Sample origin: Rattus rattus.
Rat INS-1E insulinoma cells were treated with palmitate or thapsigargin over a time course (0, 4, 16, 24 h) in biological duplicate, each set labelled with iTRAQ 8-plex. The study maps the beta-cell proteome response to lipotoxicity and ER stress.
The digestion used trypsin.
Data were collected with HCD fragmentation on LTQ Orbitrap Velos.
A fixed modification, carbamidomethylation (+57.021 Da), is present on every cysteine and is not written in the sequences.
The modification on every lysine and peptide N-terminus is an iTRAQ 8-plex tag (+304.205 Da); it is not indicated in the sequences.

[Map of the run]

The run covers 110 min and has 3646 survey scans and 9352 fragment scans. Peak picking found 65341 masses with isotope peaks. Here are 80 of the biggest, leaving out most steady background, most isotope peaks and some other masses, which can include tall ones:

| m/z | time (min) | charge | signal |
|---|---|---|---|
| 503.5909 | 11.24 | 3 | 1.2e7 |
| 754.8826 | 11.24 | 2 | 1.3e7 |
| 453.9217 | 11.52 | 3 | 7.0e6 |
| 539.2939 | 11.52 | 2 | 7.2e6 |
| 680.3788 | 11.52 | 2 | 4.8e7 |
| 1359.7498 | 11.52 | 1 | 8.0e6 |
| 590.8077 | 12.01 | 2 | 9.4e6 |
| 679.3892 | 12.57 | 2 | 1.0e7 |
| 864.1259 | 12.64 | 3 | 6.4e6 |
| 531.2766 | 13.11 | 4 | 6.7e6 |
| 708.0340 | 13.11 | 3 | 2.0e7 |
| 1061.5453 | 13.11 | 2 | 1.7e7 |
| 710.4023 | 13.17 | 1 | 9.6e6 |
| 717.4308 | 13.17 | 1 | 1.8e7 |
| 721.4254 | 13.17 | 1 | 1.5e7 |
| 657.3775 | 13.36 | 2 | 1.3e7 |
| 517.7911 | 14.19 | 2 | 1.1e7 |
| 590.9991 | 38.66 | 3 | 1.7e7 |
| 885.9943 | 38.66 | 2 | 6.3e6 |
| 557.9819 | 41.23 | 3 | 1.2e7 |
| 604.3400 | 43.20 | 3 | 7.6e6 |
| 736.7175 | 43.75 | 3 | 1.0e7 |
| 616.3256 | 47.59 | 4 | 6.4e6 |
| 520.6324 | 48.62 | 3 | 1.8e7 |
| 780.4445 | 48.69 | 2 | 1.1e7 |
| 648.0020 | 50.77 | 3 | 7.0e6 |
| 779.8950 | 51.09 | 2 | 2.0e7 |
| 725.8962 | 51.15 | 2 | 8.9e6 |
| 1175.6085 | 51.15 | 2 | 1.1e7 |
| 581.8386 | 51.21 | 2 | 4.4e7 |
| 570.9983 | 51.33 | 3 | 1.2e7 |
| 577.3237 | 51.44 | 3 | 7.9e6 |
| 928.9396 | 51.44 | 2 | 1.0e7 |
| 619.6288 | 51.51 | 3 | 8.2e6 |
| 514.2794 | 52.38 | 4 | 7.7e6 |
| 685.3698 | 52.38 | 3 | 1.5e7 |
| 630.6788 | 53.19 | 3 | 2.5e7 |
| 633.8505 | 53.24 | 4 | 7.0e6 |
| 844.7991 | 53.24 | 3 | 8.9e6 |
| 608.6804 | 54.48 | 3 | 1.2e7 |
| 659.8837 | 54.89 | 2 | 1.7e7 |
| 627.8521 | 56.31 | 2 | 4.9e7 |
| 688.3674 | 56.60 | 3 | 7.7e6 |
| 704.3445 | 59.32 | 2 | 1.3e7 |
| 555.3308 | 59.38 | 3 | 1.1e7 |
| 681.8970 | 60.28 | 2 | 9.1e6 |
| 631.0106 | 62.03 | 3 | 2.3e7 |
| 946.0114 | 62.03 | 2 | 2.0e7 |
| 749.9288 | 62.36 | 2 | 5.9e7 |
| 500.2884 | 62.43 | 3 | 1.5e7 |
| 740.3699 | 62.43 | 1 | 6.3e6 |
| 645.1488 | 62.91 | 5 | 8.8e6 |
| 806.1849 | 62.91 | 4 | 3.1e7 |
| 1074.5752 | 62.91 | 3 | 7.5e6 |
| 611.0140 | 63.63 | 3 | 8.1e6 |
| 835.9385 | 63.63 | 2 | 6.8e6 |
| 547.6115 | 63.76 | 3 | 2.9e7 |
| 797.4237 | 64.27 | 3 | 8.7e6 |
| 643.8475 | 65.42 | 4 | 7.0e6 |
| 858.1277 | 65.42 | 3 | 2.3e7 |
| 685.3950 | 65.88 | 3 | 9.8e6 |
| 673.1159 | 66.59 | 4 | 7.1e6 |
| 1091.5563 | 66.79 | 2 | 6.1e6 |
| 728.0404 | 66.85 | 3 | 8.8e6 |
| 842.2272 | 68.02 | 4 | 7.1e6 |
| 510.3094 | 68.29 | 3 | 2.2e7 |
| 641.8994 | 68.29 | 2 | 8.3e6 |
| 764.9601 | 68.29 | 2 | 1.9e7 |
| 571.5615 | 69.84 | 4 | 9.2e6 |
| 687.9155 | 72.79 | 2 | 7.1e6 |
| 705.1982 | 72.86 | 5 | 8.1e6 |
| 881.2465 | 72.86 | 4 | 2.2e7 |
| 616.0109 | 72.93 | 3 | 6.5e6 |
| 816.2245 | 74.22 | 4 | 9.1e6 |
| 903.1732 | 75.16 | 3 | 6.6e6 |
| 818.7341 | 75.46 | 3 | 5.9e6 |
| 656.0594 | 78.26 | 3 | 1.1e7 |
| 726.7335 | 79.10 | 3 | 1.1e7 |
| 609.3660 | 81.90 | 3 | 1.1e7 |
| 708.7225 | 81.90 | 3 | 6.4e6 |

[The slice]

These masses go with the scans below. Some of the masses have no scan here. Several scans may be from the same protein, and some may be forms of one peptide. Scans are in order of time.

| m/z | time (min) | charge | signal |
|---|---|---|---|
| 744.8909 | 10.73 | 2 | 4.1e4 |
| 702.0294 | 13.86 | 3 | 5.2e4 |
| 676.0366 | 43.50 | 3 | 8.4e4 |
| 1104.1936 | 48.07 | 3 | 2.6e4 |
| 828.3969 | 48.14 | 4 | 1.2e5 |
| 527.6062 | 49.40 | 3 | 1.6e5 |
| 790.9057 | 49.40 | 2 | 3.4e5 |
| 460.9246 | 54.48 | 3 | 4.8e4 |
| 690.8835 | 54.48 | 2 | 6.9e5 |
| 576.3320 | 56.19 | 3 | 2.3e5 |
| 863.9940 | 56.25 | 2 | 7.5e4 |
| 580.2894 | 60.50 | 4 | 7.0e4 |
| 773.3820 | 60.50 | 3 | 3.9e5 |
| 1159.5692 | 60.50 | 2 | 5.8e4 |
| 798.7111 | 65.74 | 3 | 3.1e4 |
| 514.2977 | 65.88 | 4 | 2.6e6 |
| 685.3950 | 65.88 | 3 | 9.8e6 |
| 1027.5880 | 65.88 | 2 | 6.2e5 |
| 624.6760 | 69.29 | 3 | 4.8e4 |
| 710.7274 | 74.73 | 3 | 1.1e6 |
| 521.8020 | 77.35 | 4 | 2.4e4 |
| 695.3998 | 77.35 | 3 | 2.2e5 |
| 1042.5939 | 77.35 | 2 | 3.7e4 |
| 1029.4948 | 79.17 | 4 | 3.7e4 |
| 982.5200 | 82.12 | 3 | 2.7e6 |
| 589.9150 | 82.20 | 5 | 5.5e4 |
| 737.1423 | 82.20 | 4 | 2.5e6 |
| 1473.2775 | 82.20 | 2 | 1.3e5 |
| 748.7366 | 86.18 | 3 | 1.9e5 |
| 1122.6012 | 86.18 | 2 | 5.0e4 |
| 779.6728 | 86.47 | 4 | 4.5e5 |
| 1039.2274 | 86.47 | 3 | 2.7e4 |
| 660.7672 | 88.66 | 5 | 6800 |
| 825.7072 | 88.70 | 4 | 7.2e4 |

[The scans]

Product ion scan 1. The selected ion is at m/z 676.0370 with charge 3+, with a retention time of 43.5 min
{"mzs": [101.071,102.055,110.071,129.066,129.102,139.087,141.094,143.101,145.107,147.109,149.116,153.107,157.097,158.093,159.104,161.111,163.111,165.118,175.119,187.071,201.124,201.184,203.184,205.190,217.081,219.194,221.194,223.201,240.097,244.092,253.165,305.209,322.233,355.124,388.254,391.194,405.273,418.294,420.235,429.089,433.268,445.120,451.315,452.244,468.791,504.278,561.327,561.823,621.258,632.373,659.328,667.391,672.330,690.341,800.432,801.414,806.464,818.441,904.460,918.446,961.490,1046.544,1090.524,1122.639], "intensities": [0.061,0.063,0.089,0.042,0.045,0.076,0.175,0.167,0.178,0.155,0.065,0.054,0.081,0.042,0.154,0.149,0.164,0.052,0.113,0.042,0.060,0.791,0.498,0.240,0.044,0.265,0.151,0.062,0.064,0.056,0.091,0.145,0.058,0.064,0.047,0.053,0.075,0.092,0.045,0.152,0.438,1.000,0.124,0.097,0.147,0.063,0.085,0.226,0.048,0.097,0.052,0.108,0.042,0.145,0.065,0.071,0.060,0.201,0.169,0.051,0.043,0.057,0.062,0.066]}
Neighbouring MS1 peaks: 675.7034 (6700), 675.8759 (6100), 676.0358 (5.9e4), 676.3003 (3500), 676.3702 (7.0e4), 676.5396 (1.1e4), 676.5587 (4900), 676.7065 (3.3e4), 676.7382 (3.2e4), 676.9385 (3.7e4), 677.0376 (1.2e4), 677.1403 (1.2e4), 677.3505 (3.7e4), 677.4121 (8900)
Annotation: 451.315 (y1 +K), 667.391 (y3 +SE), 468.791 (y5²⁺ +LR), 1122.639 (y7 +GE), 561.823 (y7²⁺), 433.268 (b1 +Q), 561.327 (b2 +Q), 904.460 (b5 +DLD), 961.490 (b6 +G), 1090.524 (b7 +E), 806.464 (y4-NH3), 659.328 (b3-NH3), 405.273 (a1), 101.071 (immonium Q), 102.055 (immonium E), 305.209 (tag ion)
Interpretation: QQDLDGELRSEK
Reliability: firm, 99%
From: Cell division cycle 5-like protein (Cdc5l, O08837, Rattus norvegicus)

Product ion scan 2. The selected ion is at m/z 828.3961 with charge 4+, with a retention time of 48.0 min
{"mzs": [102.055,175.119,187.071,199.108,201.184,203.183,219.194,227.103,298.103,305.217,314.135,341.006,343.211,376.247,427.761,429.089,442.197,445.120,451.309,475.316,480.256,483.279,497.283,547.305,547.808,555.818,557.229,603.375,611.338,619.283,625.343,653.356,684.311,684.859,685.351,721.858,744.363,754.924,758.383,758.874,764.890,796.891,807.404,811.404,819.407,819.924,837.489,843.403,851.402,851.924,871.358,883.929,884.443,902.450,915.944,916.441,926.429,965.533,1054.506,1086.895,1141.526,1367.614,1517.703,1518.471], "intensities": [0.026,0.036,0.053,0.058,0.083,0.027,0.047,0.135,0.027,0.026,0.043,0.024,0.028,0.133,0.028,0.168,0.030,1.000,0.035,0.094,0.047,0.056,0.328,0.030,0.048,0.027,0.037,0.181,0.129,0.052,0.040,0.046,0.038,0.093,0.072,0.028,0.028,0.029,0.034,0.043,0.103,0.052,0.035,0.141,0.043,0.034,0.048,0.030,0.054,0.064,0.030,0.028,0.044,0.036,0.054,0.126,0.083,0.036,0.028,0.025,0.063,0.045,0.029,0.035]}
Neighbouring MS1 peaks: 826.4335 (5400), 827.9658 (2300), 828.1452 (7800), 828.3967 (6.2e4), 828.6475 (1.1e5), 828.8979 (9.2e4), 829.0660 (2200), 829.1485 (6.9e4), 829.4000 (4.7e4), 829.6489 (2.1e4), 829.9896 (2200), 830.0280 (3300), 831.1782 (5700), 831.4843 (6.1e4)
Annotation: 175.119 (y1 +R), 343.211 (y3 +PA), 497.283 (y5 +PG), 625.343 (y6 +Q), 811.404 (y8 +GE), 926.429 (y9 +D), 1054.506 (y10 +Q), 1141.526 (y11 +S), 1367.614 (y13 +PE), 684.311 (y13²⁺), 376.247 (b1 +A), 475.316 (b2 +V), 603.375 (b3 +Q), 837.489 (b5 +PH), 965.533 (b6 +Q), 483.279 (b6²⁺), 547.305 (b7²⁺ +Q), 611.338 (b8²⁺ +Q), 684.859 (b9²⁺ +M[+15.9949]), 758.383 (b10²⁺ +F), 851.402 (b12²⁺ +GE), 915.944 (b13²⁺ +E), 480.256 (y5-NH3), 314.135 (int PES), 442.197 (int PESQ), 102.055 (immonium E), 305.217 (tag ion), 685.351 (b9²⁺ isotope), 758.874 (b10²⁺ isotope)
Interpretation: AVQPHQQQM[+15.9949]FGEELPESQDGEQPGPAR
Reliability: firm, 99%
From: RNA polymerase II subunit A C-terminal domain phosphatase (Ctdp1, A0A0G2K0J7, Rattus norvegicus)

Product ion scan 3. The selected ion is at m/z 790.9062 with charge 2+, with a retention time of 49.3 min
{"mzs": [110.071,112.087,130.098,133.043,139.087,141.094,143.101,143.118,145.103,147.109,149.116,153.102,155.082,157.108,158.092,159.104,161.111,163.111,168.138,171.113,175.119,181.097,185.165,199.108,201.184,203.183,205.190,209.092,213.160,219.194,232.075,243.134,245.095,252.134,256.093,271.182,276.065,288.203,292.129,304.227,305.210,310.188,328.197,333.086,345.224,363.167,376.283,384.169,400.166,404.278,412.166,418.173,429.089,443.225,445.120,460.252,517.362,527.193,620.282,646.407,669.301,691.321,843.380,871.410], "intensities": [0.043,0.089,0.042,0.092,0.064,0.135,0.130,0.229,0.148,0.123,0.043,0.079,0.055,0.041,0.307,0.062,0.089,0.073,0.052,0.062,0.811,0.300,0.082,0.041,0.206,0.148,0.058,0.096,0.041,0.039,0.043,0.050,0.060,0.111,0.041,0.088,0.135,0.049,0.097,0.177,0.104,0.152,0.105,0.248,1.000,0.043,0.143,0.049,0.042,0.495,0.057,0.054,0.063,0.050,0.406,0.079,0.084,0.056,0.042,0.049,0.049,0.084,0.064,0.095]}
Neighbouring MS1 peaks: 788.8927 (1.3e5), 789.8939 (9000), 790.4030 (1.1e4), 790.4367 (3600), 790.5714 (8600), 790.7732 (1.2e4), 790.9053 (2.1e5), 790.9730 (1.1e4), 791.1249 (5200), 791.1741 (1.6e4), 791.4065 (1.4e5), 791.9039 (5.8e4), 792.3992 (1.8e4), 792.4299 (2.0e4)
Annotation: 175.119 (y1 +R), 288.203 (y2 +L), 345.224 (y3 +G), 460.252 (y4 +D), 620.282 (y5 +C), 691.321 (y6 +A), 404.278 (b1 +V), 517.362 (b2 +I), 646.407 (b3 +E), 157.108 (y1-H2O), 158.092 (y1-NH3), 328.197 (y3-NH3), 443.225 (y4-NH3), 871.410 (y8-CH4SO), 376.283 (a1), 143.118 (int GL-CO), 171.113 (int GL), 232.075 (int AC), 243.134 (int IE), 245.095 (int PM[+15.9949]), 276.065 (int CD), 333.086 (int CDG), 112.087 (immonium R-NH3), 133.043 (immonium C(cam)), 305.210 (tag ion)
Interpretation: VIEPM[+15.9949]ACDGLR
Reliability: firm, 99%
From: Plasma membrane calcium-transporting ATPase 2 (Atp2b2, P11506, Rattus norvegicus)

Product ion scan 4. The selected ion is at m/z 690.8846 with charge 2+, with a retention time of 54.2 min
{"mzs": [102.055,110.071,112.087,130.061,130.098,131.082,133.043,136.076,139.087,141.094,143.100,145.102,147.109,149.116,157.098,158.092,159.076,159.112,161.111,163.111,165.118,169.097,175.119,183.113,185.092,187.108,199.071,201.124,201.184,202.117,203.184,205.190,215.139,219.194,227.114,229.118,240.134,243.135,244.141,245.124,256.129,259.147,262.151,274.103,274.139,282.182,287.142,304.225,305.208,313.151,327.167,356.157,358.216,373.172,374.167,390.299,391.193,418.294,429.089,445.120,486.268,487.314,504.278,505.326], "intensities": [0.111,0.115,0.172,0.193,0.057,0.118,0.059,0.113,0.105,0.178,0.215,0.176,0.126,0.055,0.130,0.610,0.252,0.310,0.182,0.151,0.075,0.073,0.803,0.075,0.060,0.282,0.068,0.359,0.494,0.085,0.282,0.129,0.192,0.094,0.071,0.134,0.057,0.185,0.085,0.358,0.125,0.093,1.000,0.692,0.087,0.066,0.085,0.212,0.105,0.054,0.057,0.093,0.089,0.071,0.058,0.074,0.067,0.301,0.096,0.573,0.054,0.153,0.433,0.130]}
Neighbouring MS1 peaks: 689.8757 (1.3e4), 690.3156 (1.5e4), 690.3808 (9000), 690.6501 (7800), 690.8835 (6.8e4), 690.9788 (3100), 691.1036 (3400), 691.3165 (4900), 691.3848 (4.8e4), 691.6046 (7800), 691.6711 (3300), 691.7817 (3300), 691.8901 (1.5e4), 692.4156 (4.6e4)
Annotation: 175.119 (y1 +R), 262.151 (y2 +S), 391.193 (y3 +E), 504.278 (y4 +L), 418.294 (b1 +L), 505.326 (b2 +S), 158.092 (y1-NH3), 244.141 (y2-H2O), 245.124 (y2-NH3), 374.167 (y3-NH3), 486.268 (y4-H2O), 487.314 (b2-H2O), 390.299 (a1), 256.129 (int SVS-H2O), 274.103 (int SAD), 274.139 (int SVS), 373.172 (int VSAD), 102.055 (immonium E), 112.087 (immonium R-NH3), 305.208 (tag ion)
Interpretation: LSVSADLESR
Reliability: firm, 99%
From: ATP-binding cassette sub-family F member 3 (Abcf3, Q66H39, Rattus norvegicus)

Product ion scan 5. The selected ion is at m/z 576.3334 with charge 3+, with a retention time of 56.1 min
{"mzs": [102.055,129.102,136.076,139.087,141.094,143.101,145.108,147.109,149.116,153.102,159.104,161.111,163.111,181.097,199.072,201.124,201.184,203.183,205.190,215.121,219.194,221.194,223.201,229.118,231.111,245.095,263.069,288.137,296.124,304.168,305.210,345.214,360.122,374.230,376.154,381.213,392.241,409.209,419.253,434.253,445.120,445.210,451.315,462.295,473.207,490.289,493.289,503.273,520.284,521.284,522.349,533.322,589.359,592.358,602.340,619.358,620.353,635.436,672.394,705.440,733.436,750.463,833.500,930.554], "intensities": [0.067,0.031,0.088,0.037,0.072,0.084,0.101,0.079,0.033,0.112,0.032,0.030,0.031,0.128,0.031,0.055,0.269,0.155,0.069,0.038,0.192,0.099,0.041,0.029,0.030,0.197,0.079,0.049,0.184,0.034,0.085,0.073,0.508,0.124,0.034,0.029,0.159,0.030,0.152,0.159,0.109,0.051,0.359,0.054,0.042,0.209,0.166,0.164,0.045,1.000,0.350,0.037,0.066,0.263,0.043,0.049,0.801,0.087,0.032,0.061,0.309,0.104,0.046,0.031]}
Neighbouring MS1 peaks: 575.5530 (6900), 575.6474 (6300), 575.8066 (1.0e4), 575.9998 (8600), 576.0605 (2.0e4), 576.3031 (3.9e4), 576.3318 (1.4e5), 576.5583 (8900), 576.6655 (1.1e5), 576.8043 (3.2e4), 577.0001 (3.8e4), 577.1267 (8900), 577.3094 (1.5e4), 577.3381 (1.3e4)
Annotation: 451.315 (y1 +K), 522.349 (y2 +A), 635.436 (y3 +L), 750.463 (y4 +D), 392.241 (b1 +S), 521.284 (b2 +E), 620.353 (b3 +V), 733.436 (b4 +L), 833.500 (y5-CH4SO), 930.554 (y6-CH4SO), 503.273 (b2-H2O), 602.340 (b3-H2O), 493.289 (a2), 592.358 (a3), 705.440 (a4), 201.124 (int EV-CO), 229.118 (int EV), 245.095 (int PM[+15.9949]), 263.069 (int M[+15.9949]D), 360.122 (int PM[+15.9949]D), 376.154 (int M[+15.9949]DL), 473.207 (int LPM[+15.9949]D), 102.055 (immonium E), 305.210 (tag ion)
Interpretation: SEVLPM[+15.9949]DLAK
Reliability: firm, 99%
From: Transforming, acidic coiled-coil containing protein 2 (Tacc2, A0A0G2K598, Rattus norvegicus)

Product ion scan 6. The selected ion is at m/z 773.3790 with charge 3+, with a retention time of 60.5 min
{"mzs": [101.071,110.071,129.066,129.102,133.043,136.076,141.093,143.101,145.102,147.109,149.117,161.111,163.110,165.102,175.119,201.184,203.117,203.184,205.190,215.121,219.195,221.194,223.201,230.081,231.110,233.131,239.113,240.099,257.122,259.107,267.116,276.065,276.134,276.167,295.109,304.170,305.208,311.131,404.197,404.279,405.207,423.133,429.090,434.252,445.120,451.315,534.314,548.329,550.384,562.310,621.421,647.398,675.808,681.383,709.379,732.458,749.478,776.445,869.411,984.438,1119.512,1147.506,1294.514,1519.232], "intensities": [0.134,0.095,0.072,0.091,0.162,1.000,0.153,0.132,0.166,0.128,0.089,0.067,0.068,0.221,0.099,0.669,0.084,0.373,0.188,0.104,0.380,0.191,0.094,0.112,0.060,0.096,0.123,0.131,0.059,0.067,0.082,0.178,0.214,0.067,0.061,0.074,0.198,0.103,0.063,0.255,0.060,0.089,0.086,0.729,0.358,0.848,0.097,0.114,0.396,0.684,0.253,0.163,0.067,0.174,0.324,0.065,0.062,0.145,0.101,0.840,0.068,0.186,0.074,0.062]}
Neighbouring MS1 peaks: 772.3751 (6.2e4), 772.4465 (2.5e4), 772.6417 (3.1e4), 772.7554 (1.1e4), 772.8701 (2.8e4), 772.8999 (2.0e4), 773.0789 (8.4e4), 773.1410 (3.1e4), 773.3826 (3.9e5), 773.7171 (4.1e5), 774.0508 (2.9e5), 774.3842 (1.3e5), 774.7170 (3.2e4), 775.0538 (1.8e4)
Annotation: 451.315 (y1 +K), 550.384 (y2 +V), 621.421 (y3 +A), 749.478 (y4 +Q), 434.252 (b1 +E), 562.310 (b2 +Q), 709.379 (b3 +F), 869.411 (b4 +C), 984.438 (b5 +D), 1147.506 (b6 +Y), 732.458 (y4-NH3), 534.314 (a2), 681.383 (a3), 1119.512 (a6), 257.122 (int QQ), 267.116 (int M[+15.9949]F-CO), 276.065 (int CD), 276.134 (int QF), 295.109 (int M[+15.9949]F), 404.197 (int FQQ), 423.133 (int FCD), 101.071 (immonium Q), 133.043 (immonium C(cam)), 136.076 (immonium Y), 305.208 (tag ion)
Interpretation: EQFCDYM[+15.9949]FQQAVK
Reliability: good, 90%
From: Protein pelota homolog (Pelo, Q5XIP1, Rattus norvegicus)

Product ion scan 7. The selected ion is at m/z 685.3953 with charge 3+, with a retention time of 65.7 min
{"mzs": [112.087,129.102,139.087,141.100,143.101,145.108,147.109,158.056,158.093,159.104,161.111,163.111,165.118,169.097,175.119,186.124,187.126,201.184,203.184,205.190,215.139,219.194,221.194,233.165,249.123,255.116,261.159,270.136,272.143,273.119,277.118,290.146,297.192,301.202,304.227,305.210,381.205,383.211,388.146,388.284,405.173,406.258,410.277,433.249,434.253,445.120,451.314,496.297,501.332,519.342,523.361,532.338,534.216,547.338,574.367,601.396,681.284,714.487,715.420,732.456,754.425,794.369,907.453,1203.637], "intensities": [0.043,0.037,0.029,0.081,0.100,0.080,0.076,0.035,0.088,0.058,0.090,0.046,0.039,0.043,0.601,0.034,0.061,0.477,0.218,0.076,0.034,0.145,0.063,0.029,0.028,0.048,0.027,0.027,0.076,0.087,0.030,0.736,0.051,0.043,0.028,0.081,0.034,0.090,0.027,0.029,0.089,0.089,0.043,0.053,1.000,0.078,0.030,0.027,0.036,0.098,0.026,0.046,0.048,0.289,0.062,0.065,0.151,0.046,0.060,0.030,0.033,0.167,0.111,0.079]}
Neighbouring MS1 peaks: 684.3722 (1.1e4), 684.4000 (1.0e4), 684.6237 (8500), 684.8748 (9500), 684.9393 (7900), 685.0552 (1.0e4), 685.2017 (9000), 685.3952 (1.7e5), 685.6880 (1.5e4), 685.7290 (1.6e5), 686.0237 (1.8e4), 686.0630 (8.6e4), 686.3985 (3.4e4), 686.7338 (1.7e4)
Annotation: 175.119 (y1 +R), 290.146 (y2 +D), 405.173 (y3 +D), 534.216 (y4 +E), 681.284 (y5 +F), 794.369 (y6 +I), 907.453 (y7 +I), 754.425 (y10²⁺ +PAK), 434.253 (b1 +E), 547.338 (b2 +I), 574.367 (b5²⁺ +PAK), 158.093 (y1-NH3), 273.119 (y2-NH3), 388.146 (y3-NH3), 406.258 (a1), 519.342 (a2), 141.100 (int PA-CO), 169.097 (int PA), 233.165 (int IF-CO), 249.123 (int FE-CO), 261.159 (int IF), 277.118 (int FE), 601.396 (int PAK), 714.487 (int IPAK), 112.087 (immonium R-NH3), 305.210 (tag ion)
Interpretation: EIPAKIIFEDDR
Reliability: firm, 99%
From: Adenosine 5'-monophosphoramidase HINT1 (Hint1, P62959, Rattus norvegicus)

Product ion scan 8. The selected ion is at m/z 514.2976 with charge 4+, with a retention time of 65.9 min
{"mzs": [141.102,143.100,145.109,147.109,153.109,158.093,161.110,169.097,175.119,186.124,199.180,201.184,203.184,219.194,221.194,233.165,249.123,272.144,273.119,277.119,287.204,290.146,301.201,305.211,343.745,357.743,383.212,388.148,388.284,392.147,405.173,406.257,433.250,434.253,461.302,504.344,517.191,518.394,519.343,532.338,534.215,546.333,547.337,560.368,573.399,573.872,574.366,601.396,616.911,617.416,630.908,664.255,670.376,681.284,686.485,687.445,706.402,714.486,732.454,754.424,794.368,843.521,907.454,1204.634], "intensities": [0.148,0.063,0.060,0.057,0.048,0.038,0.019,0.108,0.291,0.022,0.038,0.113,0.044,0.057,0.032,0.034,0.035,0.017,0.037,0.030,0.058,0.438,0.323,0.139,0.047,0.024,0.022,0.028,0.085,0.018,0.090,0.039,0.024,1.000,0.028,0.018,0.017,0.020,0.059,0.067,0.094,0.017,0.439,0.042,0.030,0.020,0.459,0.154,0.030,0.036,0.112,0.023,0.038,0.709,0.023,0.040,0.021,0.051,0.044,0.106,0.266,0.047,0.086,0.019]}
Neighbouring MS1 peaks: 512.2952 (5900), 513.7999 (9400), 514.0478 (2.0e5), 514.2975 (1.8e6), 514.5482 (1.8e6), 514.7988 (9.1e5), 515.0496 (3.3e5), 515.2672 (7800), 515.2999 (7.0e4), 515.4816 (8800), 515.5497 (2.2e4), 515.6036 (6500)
Same neutral mass as scan 7, in a different charge state and at about the same time. The peaks in common include that scan's y1, y2, y3, y4, y5, y6, y7 and y10²⁺.
Annotation: 175.119 (y1 +R), 290.146 (y2 +D), 405.173 (y3 +D), 534.215 (y4 +E), 681.284 (y5 +F), 794.368 (y6 +I), 907.454 (y7 +I), 670.376 (y8²⁺ +K), 754.424 (y10²⁺ +PA), 434.253 (b1 +E), 547.337 (b2 +I), 574.366 (b5²⁺ +PAK), 630.908 (b6²⁺ +I), 687.445 (b7²⁺ +I), 158.093 (y1-NH3), 273.119 (y2-NH3), 388.148 (y3-NH3), 517.191 (y4-NH3), 664.255 (y5-NH3), 406.257 (a1), 519.343 (a2), 141.102 (int PA-CO), 169.097 (int PA), 249.123 (int FE-CO), 277.119 (int FE), 392.147 (int FED), 504.344 (int AK), 601.396 (int PAK), 714.486 (int IPAK), 305.211 (tag ion)
Interpretation: EIPAKIIFEDDR
Reliability: firm, 99%
From: Adenosine 5'-monophosphoramidase HINT1 (Hint1, P62959, Rattus norvegicus)

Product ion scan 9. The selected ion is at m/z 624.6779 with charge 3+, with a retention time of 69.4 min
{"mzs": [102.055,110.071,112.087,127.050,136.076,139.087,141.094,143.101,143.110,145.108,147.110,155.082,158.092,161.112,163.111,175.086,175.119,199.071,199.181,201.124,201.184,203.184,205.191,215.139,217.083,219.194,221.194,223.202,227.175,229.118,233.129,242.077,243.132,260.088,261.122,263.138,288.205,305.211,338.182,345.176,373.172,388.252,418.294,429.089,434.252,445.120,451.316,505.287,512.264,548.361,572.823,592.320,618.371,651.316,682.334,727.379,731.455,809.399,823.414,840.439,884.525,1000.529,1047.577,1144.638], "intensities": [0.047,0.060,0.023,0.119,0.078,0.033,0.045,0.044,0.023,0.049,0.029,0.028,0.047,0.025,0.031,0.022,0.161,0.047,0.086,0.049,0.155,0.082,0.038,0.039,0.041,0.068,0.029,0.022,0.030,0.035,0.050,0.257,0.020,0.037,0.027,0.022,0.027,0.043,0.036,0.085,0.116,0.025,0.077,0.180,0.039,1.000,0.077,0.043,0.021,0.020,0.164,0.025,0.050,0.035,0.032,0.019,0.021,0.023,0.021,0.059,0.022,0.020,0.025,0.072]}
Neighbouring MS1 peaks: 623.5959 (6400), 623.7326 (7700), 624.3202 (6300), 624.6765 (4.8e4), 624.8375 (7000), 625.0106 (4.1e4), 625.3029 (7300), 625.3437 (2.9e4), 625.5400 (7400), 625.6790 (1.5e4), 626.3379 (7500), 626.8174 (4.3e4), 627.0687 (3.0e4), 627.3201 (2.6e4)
Annotation: no assignments
Interpretation: no reliable match

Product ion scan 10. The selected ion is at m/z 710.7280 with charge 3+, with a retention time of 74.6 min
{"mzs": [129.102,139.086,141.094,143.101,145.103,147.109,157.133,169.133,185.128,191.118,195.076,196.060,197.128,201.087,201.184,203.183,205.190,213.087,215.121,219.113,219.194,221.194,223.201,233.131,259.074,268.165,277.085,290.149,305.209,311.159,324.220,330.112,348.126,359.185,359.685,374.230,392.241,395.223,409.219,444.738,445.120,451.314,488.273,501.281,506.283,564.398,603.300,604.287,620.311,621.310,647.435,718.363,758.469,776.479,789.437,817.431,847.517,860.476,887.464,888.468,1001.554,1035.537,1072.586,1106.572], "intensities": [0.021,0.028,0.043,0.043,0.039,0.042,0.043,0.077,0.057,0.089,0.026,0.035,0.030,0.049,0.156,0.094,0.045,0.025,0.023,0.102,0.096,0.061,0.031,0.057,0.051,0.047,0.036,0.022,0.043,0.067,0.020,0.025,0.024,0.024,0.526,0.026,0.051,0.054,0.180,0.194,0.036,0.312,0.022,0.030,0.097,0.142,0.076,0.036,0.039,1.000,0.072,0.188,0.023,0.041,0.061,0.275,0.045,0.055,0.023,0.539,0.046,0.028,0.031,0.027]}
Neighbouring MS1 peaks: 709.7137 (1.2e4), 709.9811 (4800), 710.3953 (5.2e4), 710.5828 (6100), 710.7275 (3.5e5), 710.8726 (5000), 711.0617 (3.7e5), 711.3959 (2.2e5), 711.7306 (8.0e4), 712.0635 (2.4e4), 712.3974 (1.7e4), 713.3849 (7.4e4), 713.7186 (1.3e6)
Annotation: 451.314 (y1 +K), 564.398 (y2 +L), 392.241 (b1 +S), 506.283 (b2 +N), 621.310 (b3 +D), 718.363 (b4 +P), 817.431 (b5 +V), 888.468 (b6 +A), 1001.554 (b7 +L), 1072.586 (b8 +A), 647.435 (y3-CH4SO), 776.479 (y4-CH4SO), 847.517 (y5-CH4SO), 488.273 (b2-H2O), 603.300 (b3-H2O), 604.287 (b3-NH3), 789.437 (a5), 860.476 (a6), 157.133 (int AL-CO), 169.133 (int PV-CO), 185.128 (int AL), 191.118 (int AF-CO), 197.128 (int PV), 201.087 (int AE), 213.087 (int DP), 219.113 (int AF), 259.074 (int EM[+15.9949]-H2O), 268.165 (int PVA), 277.085 (int EM[+15.9949]), 290.149 (int AFA), 305.209 (tag ion)
Interpretation: SNDPVALAFAEM[+15.9949]LK
Reliability: tentative, 55%
Not ruled out: SNDPVAFALAEM[+15.9949]LK (tentative, 45%)
From: Tropomodulin-2 (Tmod2, P70566, Rattus norvegicus), if the peptide is right

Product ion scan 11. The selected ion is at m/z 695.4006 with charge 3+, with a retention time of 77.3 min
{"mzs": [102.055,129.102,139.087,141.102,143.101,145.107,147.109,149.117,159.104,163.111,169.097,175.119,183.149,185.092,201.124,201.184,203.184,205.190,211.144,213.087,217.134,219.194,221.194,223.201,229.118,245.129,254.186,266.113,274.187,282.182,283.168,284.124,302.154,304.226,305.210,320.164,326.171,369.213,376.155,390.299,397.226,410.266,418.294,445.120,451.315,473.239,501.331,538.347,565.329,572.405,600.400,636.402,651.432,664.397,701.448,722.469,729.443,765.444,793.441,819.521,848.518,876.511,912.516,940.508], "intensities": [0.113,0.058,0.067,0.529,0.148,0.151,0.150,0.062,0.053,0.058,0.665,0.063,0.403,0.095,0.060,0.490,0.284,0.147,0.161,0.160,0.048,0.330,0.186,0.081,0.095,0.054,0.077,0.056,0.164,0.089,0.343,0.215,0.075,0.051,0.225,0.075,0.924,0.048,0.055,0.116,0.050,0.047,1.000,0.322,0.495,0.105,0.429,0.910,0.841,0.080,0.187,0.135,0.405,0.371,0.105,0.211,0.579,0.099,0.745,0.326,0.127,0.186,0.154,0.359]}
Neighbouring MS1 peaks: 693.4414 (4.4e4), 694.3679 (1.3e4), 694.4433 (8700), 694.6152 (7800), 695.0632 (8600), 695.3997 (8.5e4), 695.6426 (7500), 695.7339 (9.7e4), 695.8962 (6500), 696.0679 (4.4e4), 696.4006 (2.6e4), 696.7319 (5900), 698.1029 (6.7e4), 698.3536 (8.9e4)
Annotation: 451.315 (y1 +K), 538.347 (y2 +S), 651.432 (y3 +L), 722.469 (y4 +A), 819.521 (y5 +P), 410.266 (y5²⁺), 418.294 (b1 +L), 565.329 (b2 +M[+15.9949]), 664.397 (b3 +V), 793.441 (b4 +E), 940.508 (b5 +F), 501.331 (b2-CH4SO), 600.400 (b3-CH4SO), 729.443 (b4-CH4SO), 876.511 (b5-CH4SO), 390.299 (a1), 636.402 (a3), 765.444 (a4), 912.516 (a5), 282.182 (int PAL), 284.124 (int DPA), 326.171 (int PLD), 369.213 (int PALS), 376.155 (int M[+15.9949]VE), 473.239 (int VEFP), 102.055 (immonium E), 305.210 (tag ion)
Interpretation: LM[+15.9949]VEFPLDPALSK
Reliability: firm, 99%
From: RNA helicase (Dhx38, D4A321, Rattus norvegicus)

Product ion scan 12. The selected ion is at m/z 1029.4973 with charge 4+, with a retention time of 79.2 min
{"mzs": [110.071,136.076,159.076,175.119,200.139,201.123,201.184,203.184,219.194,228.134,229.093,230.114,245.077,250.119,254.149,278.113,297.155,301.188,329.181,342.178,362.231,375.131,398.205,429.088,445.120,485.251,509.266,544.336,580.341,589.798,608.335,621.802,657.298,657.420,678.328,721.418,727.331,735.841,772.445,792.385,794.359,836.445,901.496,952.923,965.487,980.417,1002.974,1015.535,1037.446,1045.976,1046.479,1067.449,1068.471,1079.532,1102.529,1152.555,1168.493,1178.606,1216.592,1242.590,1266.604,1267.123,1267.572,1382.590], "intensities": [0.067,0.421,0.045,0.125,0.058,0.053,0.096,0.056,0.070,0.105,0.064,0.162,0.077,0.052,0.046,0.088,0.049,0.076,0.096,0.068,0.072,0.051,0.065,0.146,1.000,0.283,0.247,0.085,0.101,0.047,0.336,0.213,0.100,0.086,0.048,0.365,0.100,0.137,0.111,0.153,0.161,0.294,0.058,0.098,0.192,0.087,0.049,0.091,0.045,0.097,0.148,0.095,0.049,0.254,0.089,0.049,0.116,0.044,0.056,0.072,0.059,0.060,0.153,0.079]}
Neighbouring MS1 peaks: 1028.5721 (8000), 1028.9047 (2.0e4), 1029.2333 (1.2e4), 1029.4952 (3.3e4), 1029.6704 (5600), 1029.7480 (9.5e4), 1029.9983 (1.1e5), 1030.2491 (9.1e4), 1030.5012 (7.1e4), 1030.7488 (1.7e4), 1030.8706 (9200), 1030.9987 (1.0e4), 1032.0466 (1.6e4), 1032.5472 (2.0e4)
Annotation: 175.119 (y1 +R), 485.251 (y3 +YF), 657.298 (y5 +GD), 794.359 (y6 +H), 980.417 (y8 +GE), 1067.449 (y9 +S), 1168.493 (y10 +T), 1267.572 (y11 +V), 1382.590 (y12 +D), 952.923 (y17²⁺), 1045.976 (y19²⁺ +SV), 1102.529 (y20²⁺ +I), 1266.604 (y24²⁺), 362.231 (b1 +G), 509.266 (b2 +M[+15.9949]), 608.335 (b3 +V), 721.418 (b4 +L), 836.445 (b5 +D), 965.487 (b6 +E), 1079.532 (b7 +N), 1242.590 (b8 +Y), 544.336 (b3-CH4SO), 657.420 (b4-CH4SO), 772.445 (b5-CH4SO), 901.496 (b6-CH4SO), 1015.535 (b7-CH4SO), 1178.606 (b8-CH4SO), 580.341 (a3), 159.076 (int TG), 200.139 (int NL-CO), 201.123 (int IS), 228.134 (int NL), 229.093 (int NN), 230.114 (int TGA), 245.077 (int DE), 250.119 (int NY-CO), 278.113 (int NY), 329.181 (int NLT), 342.178 (int NNL), 110.071 (immonium H), 136.076 (immonium Y), 1046.479 (y19²⁺ isotope), 1267.123 (y24²⁺ isotope)
Interpretation: GM[+15.9949]VLDENYNNLTGAVISVTGINHDVTSGEHGDYFR
Reliability: firm, 99%
From: Carboxypeptidase N catalytic chain (Cpn1, Q9EQV8, Rattus norvegicus)

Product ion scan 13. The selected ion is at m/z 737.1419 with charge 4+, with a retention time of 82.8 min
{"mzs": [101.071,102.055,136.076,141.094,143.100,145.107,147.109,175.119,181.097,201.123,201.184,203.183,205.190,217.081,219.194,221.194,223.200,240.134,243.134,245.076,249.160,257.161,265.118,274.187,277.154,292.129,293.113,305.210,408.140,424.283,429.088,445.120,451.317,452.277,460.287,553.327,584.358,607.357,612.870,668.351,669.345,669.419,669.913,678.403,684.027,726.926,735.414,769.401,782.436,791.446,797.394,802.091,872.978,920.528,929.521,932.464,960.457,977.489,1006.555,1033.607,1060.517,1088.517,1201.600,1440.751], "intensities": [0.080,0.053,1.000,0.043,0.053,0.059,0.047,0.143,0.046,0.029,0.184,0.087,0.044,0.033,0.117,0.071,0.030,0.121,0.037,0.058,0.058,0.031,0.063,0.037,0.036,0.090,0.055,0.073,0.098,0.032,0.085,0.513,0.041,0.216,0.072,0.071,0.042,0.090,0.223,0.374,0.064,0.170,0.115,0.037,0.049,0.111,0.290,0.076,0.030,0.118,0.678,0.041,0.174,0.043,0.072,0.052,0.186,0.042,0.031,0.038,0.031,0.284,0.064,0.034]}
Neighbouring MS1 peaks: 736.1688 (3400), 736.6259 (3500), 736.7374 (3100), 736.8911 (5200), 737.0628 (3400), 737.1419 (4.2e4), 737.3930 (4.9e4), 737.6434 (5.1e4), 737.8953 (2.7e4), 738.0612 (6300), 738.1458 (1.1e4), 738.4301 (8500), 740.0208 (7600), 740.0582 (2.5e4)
Annotation: 175.119 (y1 +R), 274.187 (y2 +V), 460.287 (y4 +SV), 607.357 (y5 +F), 735.414 (y7 +GA), 584.358 (y8²⁺ +K), 612.870 (y9²⁺ +G), 669.419 (y10²⁺ +I), 726.926 (y11²⁺ +D), 791.446 (y12²⁺ +E), 872.978 (y13²⁺ +Y), 929.521 (y14²⁺ +L), 452.277 (b1 +F), 553.327 (b2 +T), 668.351 (b3 +D), 797.394 (b4 +E), 960.457 (b5 +Y), 1088.517 (b6 +Q), 1201.600 (b7 +L), 257.161 (y2-NH3), 782.436 (y12-H2O²⁺), 424.283 (a1), 769.401 (a4), 932.464 (a5), 1060.517 (a6), 217.081 (int TD), 245.076 (int DE), 249.160 (int LY-CO), 265.118 (int EY-CO), 277.154 (int LY), 292.129 (int YQ), 293.113 (int EY), 408.140 (int DEY), 101.071 (immonium Q), 102.055 (immonium E), 136.076 (immonium Y), 305.210 (tag ion), 669.345 (b3 isotope), 669.913 (y10²⁺ isotope)
Interpretation: FTDEYQLYEDIGKGAFSVVR
Reliability: firm, 99%
From: Calcium/calmodulin-dependent protein kinase type II subunit beta (Camk2b, P08413, Rattus norvegicus)

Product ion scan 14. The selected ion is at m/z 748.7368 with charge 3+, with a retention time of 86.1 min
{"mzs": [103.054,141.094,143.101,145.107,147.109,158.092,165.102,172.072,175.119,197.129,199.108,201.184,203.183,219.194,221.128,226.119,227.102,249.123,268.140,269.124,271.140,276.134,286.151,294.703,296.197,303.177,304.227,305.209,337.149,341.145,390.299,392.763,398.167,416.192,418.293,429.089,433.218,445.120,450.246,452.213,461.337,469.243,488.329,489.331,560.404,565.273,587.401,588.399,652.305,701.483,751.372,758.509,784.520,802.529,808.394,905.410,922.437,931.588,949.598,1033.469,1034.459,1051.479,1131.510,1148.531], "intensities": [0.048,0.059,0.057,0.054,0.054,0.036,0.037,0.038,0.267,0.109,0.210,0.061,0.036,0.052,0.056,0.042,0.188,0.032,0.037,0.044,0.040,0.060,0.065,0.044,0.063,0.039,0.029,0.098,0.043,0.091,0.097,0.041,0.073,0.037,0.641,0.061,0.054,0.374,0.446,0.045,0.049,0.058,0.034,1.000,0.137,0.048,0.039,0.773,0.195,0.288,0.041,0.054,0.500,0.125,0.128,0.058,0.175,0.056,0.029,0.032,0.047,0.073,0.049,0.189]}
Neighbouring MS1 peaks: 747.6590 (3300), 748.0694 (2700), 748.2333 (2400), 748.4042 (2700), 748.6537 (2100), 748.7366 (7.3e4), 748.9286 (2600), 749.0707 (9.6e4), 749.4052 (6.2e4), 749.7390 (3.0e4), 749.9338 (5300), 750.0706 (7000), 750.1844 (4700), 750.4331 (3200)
Annotation: 175.119 (y1 +R), 303.177 (y2 +Q), 450.246 (y3 +F), 565.273 (y4 +D), 652.305 (y5 +S), 751.372 (y6 +V), 808.394 (y7 +G), 922.437 (y8 +N), 1051.479 (y9 +E), 1148.531 (y10 +P), 418.293 (b1 +I), 489.331 (b2 +A), 588.399 (b3 +V), 701.483 (b4 +L), 802.529 (b5 +T), 949.598 (b6 +F), 158.092 (y1-NH3), 286.151 (y2-NH3), 433.218 (y3-NH3), 905.410 (y8-NH3), 1033.469 (y9-H2O), 1034.459 (y9-NH3), 1131.510 (y10-NH3), 784.520 (b5-H2O), 931.588 (b6-H2O), 390.299 (a1), 461.337 (a2), 560.404 (a3), 172.072 (int NG), 199.108 (int PE-CO), 221.128 (int TF-CO), 227.102 (int PE), 249.123 (int TF), 271.140 (int NGV), 276.134 (int FQ), 341.145 (int PEN), 398.167 (int PENG), 305.209 (tag ion)
Interpretation: IAVLTFFPENGVSDFQR
Reliability: firm, 99%
From: Threonine synthase-like 1 (Thnsl1, E9PTK4, Rattus norvegicus)

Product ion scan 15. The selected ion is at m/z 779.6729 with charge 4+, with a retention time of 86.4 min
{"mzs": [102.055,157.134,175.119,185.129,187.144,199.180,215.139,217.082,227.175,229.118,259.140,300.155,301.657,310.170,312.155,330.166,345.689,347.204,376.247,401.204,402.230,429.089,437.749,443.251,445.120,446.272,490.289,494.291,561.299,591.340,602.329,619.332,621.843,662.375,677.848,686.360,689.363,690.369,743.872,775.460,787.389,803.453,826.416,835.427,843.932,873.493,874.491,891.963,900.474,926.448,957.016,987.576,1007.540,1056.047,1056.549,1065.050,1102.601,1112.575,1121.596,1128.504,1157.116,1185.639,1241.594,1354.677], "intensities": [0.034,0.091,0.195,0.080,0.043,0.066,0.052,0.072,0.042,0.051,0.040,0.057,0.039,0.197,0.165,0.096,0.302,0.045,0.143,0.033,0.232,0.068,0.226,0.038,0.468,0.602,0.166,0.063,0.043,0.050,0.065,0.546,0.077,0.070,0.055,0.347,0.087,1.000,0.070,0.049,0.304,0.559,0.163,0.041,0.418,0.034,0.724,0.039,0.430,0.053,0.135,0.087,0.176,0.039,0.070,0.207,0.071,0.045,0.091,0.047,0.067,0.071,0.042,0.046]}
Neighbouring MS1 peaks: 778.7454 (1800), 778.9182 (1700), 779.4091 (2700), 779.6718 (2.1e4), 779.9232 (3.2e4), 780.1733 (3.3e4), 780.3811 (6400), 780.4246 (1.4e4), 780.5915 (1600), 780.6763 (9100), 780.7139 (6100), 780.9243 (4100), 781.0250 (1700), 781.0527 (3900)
Annotation: 175.119 (y1 +R), 347.204 (y3 +AT), 446.272 (y4 +V), 561.299 (y5 +D), 689.363 (y6 +Q), 826.416 (y7 +H), 621.843 (y10²⁺ +LFR), 686.360 (y11²⁺ +E), 743.872 (y12²⁺ +D), 787.389 (y13²⁺ +S), 843.932 (y14²⁺ +I), 900.474 (y15²⁺ +L), 957.016 (y16²⁺ +L), 1007.540 (y17²⁺ +T), 1065.050 (y18²⁺ +D), 1121.596 (y19²⁺ +I), 1157.116 (y20²⁺ +A), 376.247 (b1 +A), 490.289 (b2 +N), 619.332 (b3 +E), 690.369 (b4 +A), 803.453 (b5 +L), 874.491 (b6 +A), 987.576 (b7 +I), 1102.601 (b8 +D), 259.140 (y2-NH3), 1354.677 (y11-NH3), 677.848 (y11-NH3²⁺), 835.427 (y14-NH3²⁺), 891.963 (y15-NH3²⁺), 1056.047 (y18-H2O²⁺), 1056.549 (y18-NH3²⁺), 1185.639 (b9-H2O), 591.340 (a3), 662.375 (a4), 775.460 (a5), 157.134 (int AL-CO), 185.129 (int AL), 187.144 (int TL-CO), 199.180 (int LL-CO), 215.139 (int TL), 217.082 (int DT), 227.175 (int LL), 229.118 (int ID), 300.155 (int AID), 312.155 (int IDT-H2O), 330.166 (int IDT), 401.204 (int AIDT), 443.251 (int IDTL), 102.055 (immonium E)
Interpretation: ANEALAIDTLLISDELFRHQDVATR
Reliability: firm, 99%
From: Protein pelota homolog (Pelo, Q5XIP1, Rattus norvegicus)

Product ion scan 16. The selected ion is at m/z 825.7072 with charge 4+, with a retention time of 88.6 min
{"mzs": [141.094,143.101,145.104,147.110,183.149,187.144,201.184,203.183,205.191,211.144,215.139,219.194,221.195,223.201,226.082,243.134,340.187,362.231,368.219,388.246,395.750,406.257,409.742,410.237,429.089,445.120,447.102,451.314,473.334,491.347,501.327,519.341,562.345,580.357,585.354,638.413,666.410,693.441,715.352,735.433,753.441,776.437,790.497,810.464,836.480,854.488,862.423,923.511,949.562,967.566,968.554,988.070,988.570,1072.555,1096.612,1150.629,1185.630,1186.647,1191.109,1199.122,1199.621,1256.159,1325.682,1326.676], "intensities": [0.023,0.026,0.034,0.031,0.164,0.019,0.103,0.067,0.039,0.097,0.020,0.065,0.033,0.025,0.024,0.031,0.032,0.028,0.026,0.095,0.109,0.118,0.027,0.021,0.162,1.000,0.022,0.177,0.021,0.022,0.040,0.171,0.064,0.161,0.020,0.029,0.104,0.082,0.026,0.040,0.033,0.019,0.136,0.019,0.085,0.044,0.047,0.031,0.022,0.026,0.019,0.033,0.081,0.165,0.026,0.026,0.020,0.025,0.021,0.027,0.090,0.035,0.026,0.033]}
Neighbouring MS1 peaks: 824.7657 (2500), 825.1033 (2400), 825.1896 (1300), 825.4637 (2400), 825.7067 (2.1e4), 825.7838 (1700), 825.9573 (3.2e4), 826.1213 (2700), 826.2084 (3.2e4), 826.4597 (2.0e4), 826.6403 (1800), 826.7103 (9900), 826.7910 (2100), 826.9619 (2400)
Annotation: 451.314 (y1 +K), 580.357 (y2 +E), 693.441 (y3 +L), 790.497 (y4 +P), 395.750 (y4²⁺), 988.070 (y15²⁺), 406.257 (b1 +T), 519.341 (b2 +I), 666.410 (b3 +F), 753.441 (b4 +S), 854.488 (b5 +T), 967.566 (b6 +L), 1096.612 (b7 +E), 1325.682 (b9 +ND), 1199.122 (b19²⁺), 562.345 (y2-H2O), 501.327 (b2-H2O), 735.433 (b4-H2O), 836.480 (b5-H2O), 949.562 (b6-H2O), 491.347 (a2), 638.413 (a3), 340.187 (int PLE), 585.354 (int PLFAR), 968.554 (b6 isotope), 1326.676 (b9 isotope)
Interpretation: TIFSTLENDPLFARPFGADLPLEK
Reliability: firm, 99%
From: Peroxisomal acyl-coenzyme A oxidase 3 (Acox3, Q63448, Rattus norvegicus)

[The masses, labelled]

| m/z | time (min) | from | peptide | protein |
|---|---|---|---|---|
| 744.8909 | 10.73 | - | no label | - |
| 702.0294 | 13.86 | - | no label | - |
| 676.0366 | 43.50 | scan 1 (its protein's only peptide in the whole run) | QQDLDGELRSEK | Cdc5l (rests on one peptide) |
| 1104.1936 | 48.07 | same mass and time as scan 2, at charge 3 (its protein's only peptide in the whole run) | AVQPHQQQM[+15.9949]FGEELPESQDGEQPGPAR | Ctdp1 (rests on one peptide) |
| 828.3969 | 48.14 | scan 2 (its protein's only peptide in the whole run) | AVQPHQQQM[+15.9949]FGEELPESQDGEQPGPAR | Ctdp1 (rests on one peptide) |
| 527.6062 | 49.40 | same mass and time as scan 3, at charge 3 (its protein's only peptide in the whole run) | VIEPM[+15.9949]ACDGLR | Atp2b2 (rests on one peptide) |
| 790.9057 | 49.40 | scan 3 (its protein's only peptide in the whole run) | VIEPM[+15.9949]ACDGLR | Atp2b2 (rests on one peptide) |
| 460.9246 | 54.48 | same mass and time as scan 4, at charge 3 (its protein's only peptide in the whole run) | LSVSADLESR | Abcf3 (rests on one peptide) |
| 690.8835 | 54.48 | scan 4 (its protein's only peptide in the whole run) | LSVSADLESR | Abcf3 (rests on one peptide) |
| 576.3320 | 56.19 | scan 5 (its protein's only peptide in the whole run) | SEVLPM[+15.9949]DLAK | Tacc2 (rests on one peptide) |
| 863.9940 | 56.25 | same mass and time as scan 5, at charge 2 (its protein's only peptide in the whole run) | SEVLPM[+15.9949]DLAK | Tacc2 (rests on one peptide) |
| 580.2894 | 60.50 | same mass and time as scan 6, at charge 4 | EQFCDYM[+15.9949]FQQAVK | Pelo |
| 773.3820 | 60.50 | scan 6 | EQFCDYM[+15.9949]FQQAVK | Pelo |
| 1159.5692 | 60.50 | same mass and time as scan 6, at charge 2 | EQFCDYM[+15.9949]FQQAVK | Pelo |
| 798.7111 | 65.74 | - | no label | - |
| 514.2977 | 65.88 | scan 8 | EIPAKIIFEDDR | Hint1 |
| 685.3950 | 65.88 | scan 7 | EIPAKIIFEDDR | Hint1 |
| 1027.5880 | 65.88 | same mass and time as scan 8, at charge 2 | EIPAKIIFEDDR | Hint1 |
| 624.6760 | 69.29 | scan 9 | no label | - |
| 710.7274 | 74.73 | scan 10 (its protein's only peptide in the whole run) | SNDPVALAFAEM[+15.9949]LK (uncertain) | Tmod2, if the peptide is right (rests on one peptide) |
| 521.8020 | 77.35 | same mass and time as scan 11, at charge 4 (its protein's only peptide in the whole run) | LM[+15.9949]VEFPLDPALSK | Dhx38 (rests on one peptide) |
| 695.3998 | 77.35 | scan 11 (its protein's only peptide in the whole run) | LM[+15.9949]VEFPLDPALSK | Dhx38 (rests on one peptide) |
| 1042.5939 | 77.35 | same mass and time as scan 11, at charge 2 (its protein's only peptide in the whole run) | LM[+15.9949]VEFPLDPALSK | Dhx38 (rests on one peptide) |
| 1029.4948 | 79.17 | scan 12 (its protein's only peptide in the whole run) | GM[+15.9949]VLDENYNNLTGAVISVTGINHDVTSGEHGDYFR | Cpn1 (rests on one peptide) |
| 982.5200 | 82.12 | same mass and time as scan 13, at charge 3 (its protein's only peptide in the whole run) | FTDEYQLYEDIGKGAFSVVR | Camk2b (rests on one peptide) |
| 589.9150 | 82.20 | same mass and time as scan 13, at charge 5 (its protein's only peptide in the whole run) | FTDEYQLYEDIGKGAFSVVR | Camk2b (rests on one peptide) |
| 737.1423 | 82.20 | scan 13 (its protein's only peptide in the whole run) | FTDEYQLYEDIGKGAFSVVR | Camk2b (rests on one peptide) |
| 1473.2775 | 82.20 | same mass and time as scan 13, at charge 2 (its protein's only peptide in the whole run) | FTDEYQLYEDIGKGAFSVVR | Camk2b (rests on one peptide) |
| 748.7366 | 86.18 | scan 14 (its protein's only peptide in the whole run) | IAVLTFFPENGVSDFQR | Thnsl1 (rests on one peptide) |
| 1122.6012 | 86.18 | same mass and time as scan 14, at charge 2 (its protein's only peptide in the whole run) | IAVLTFFPENGVSDFQR | Thnsl1 (rests on one peptide) |
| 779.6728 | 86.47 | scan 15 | ANEALAIDTLLISDELFRHQDVATR | Pelo |
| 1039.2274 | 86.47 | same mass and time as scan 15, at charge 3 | ANEALAIDTLLISDELFRHQDVATR | Pelo |
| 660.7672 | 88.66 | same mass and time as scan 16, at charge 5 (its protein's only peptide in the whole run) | TIFSTLENDPLFARPFGADLPLEK | Acox3 (rests on one peptide) |
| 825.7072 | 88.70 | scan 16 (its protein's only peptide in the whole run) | TIFSTLENDPLFARPFGADLPLEK | Acox3 (rests on one peptide) |

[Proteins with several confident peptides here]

- Scans 6 and 15: 2 peptides of Protein pelota homolog (Pelo, Q5XIP1, Rattus norvegicus). These scans cover residues 215-227 and 302-326 of its 385 residues.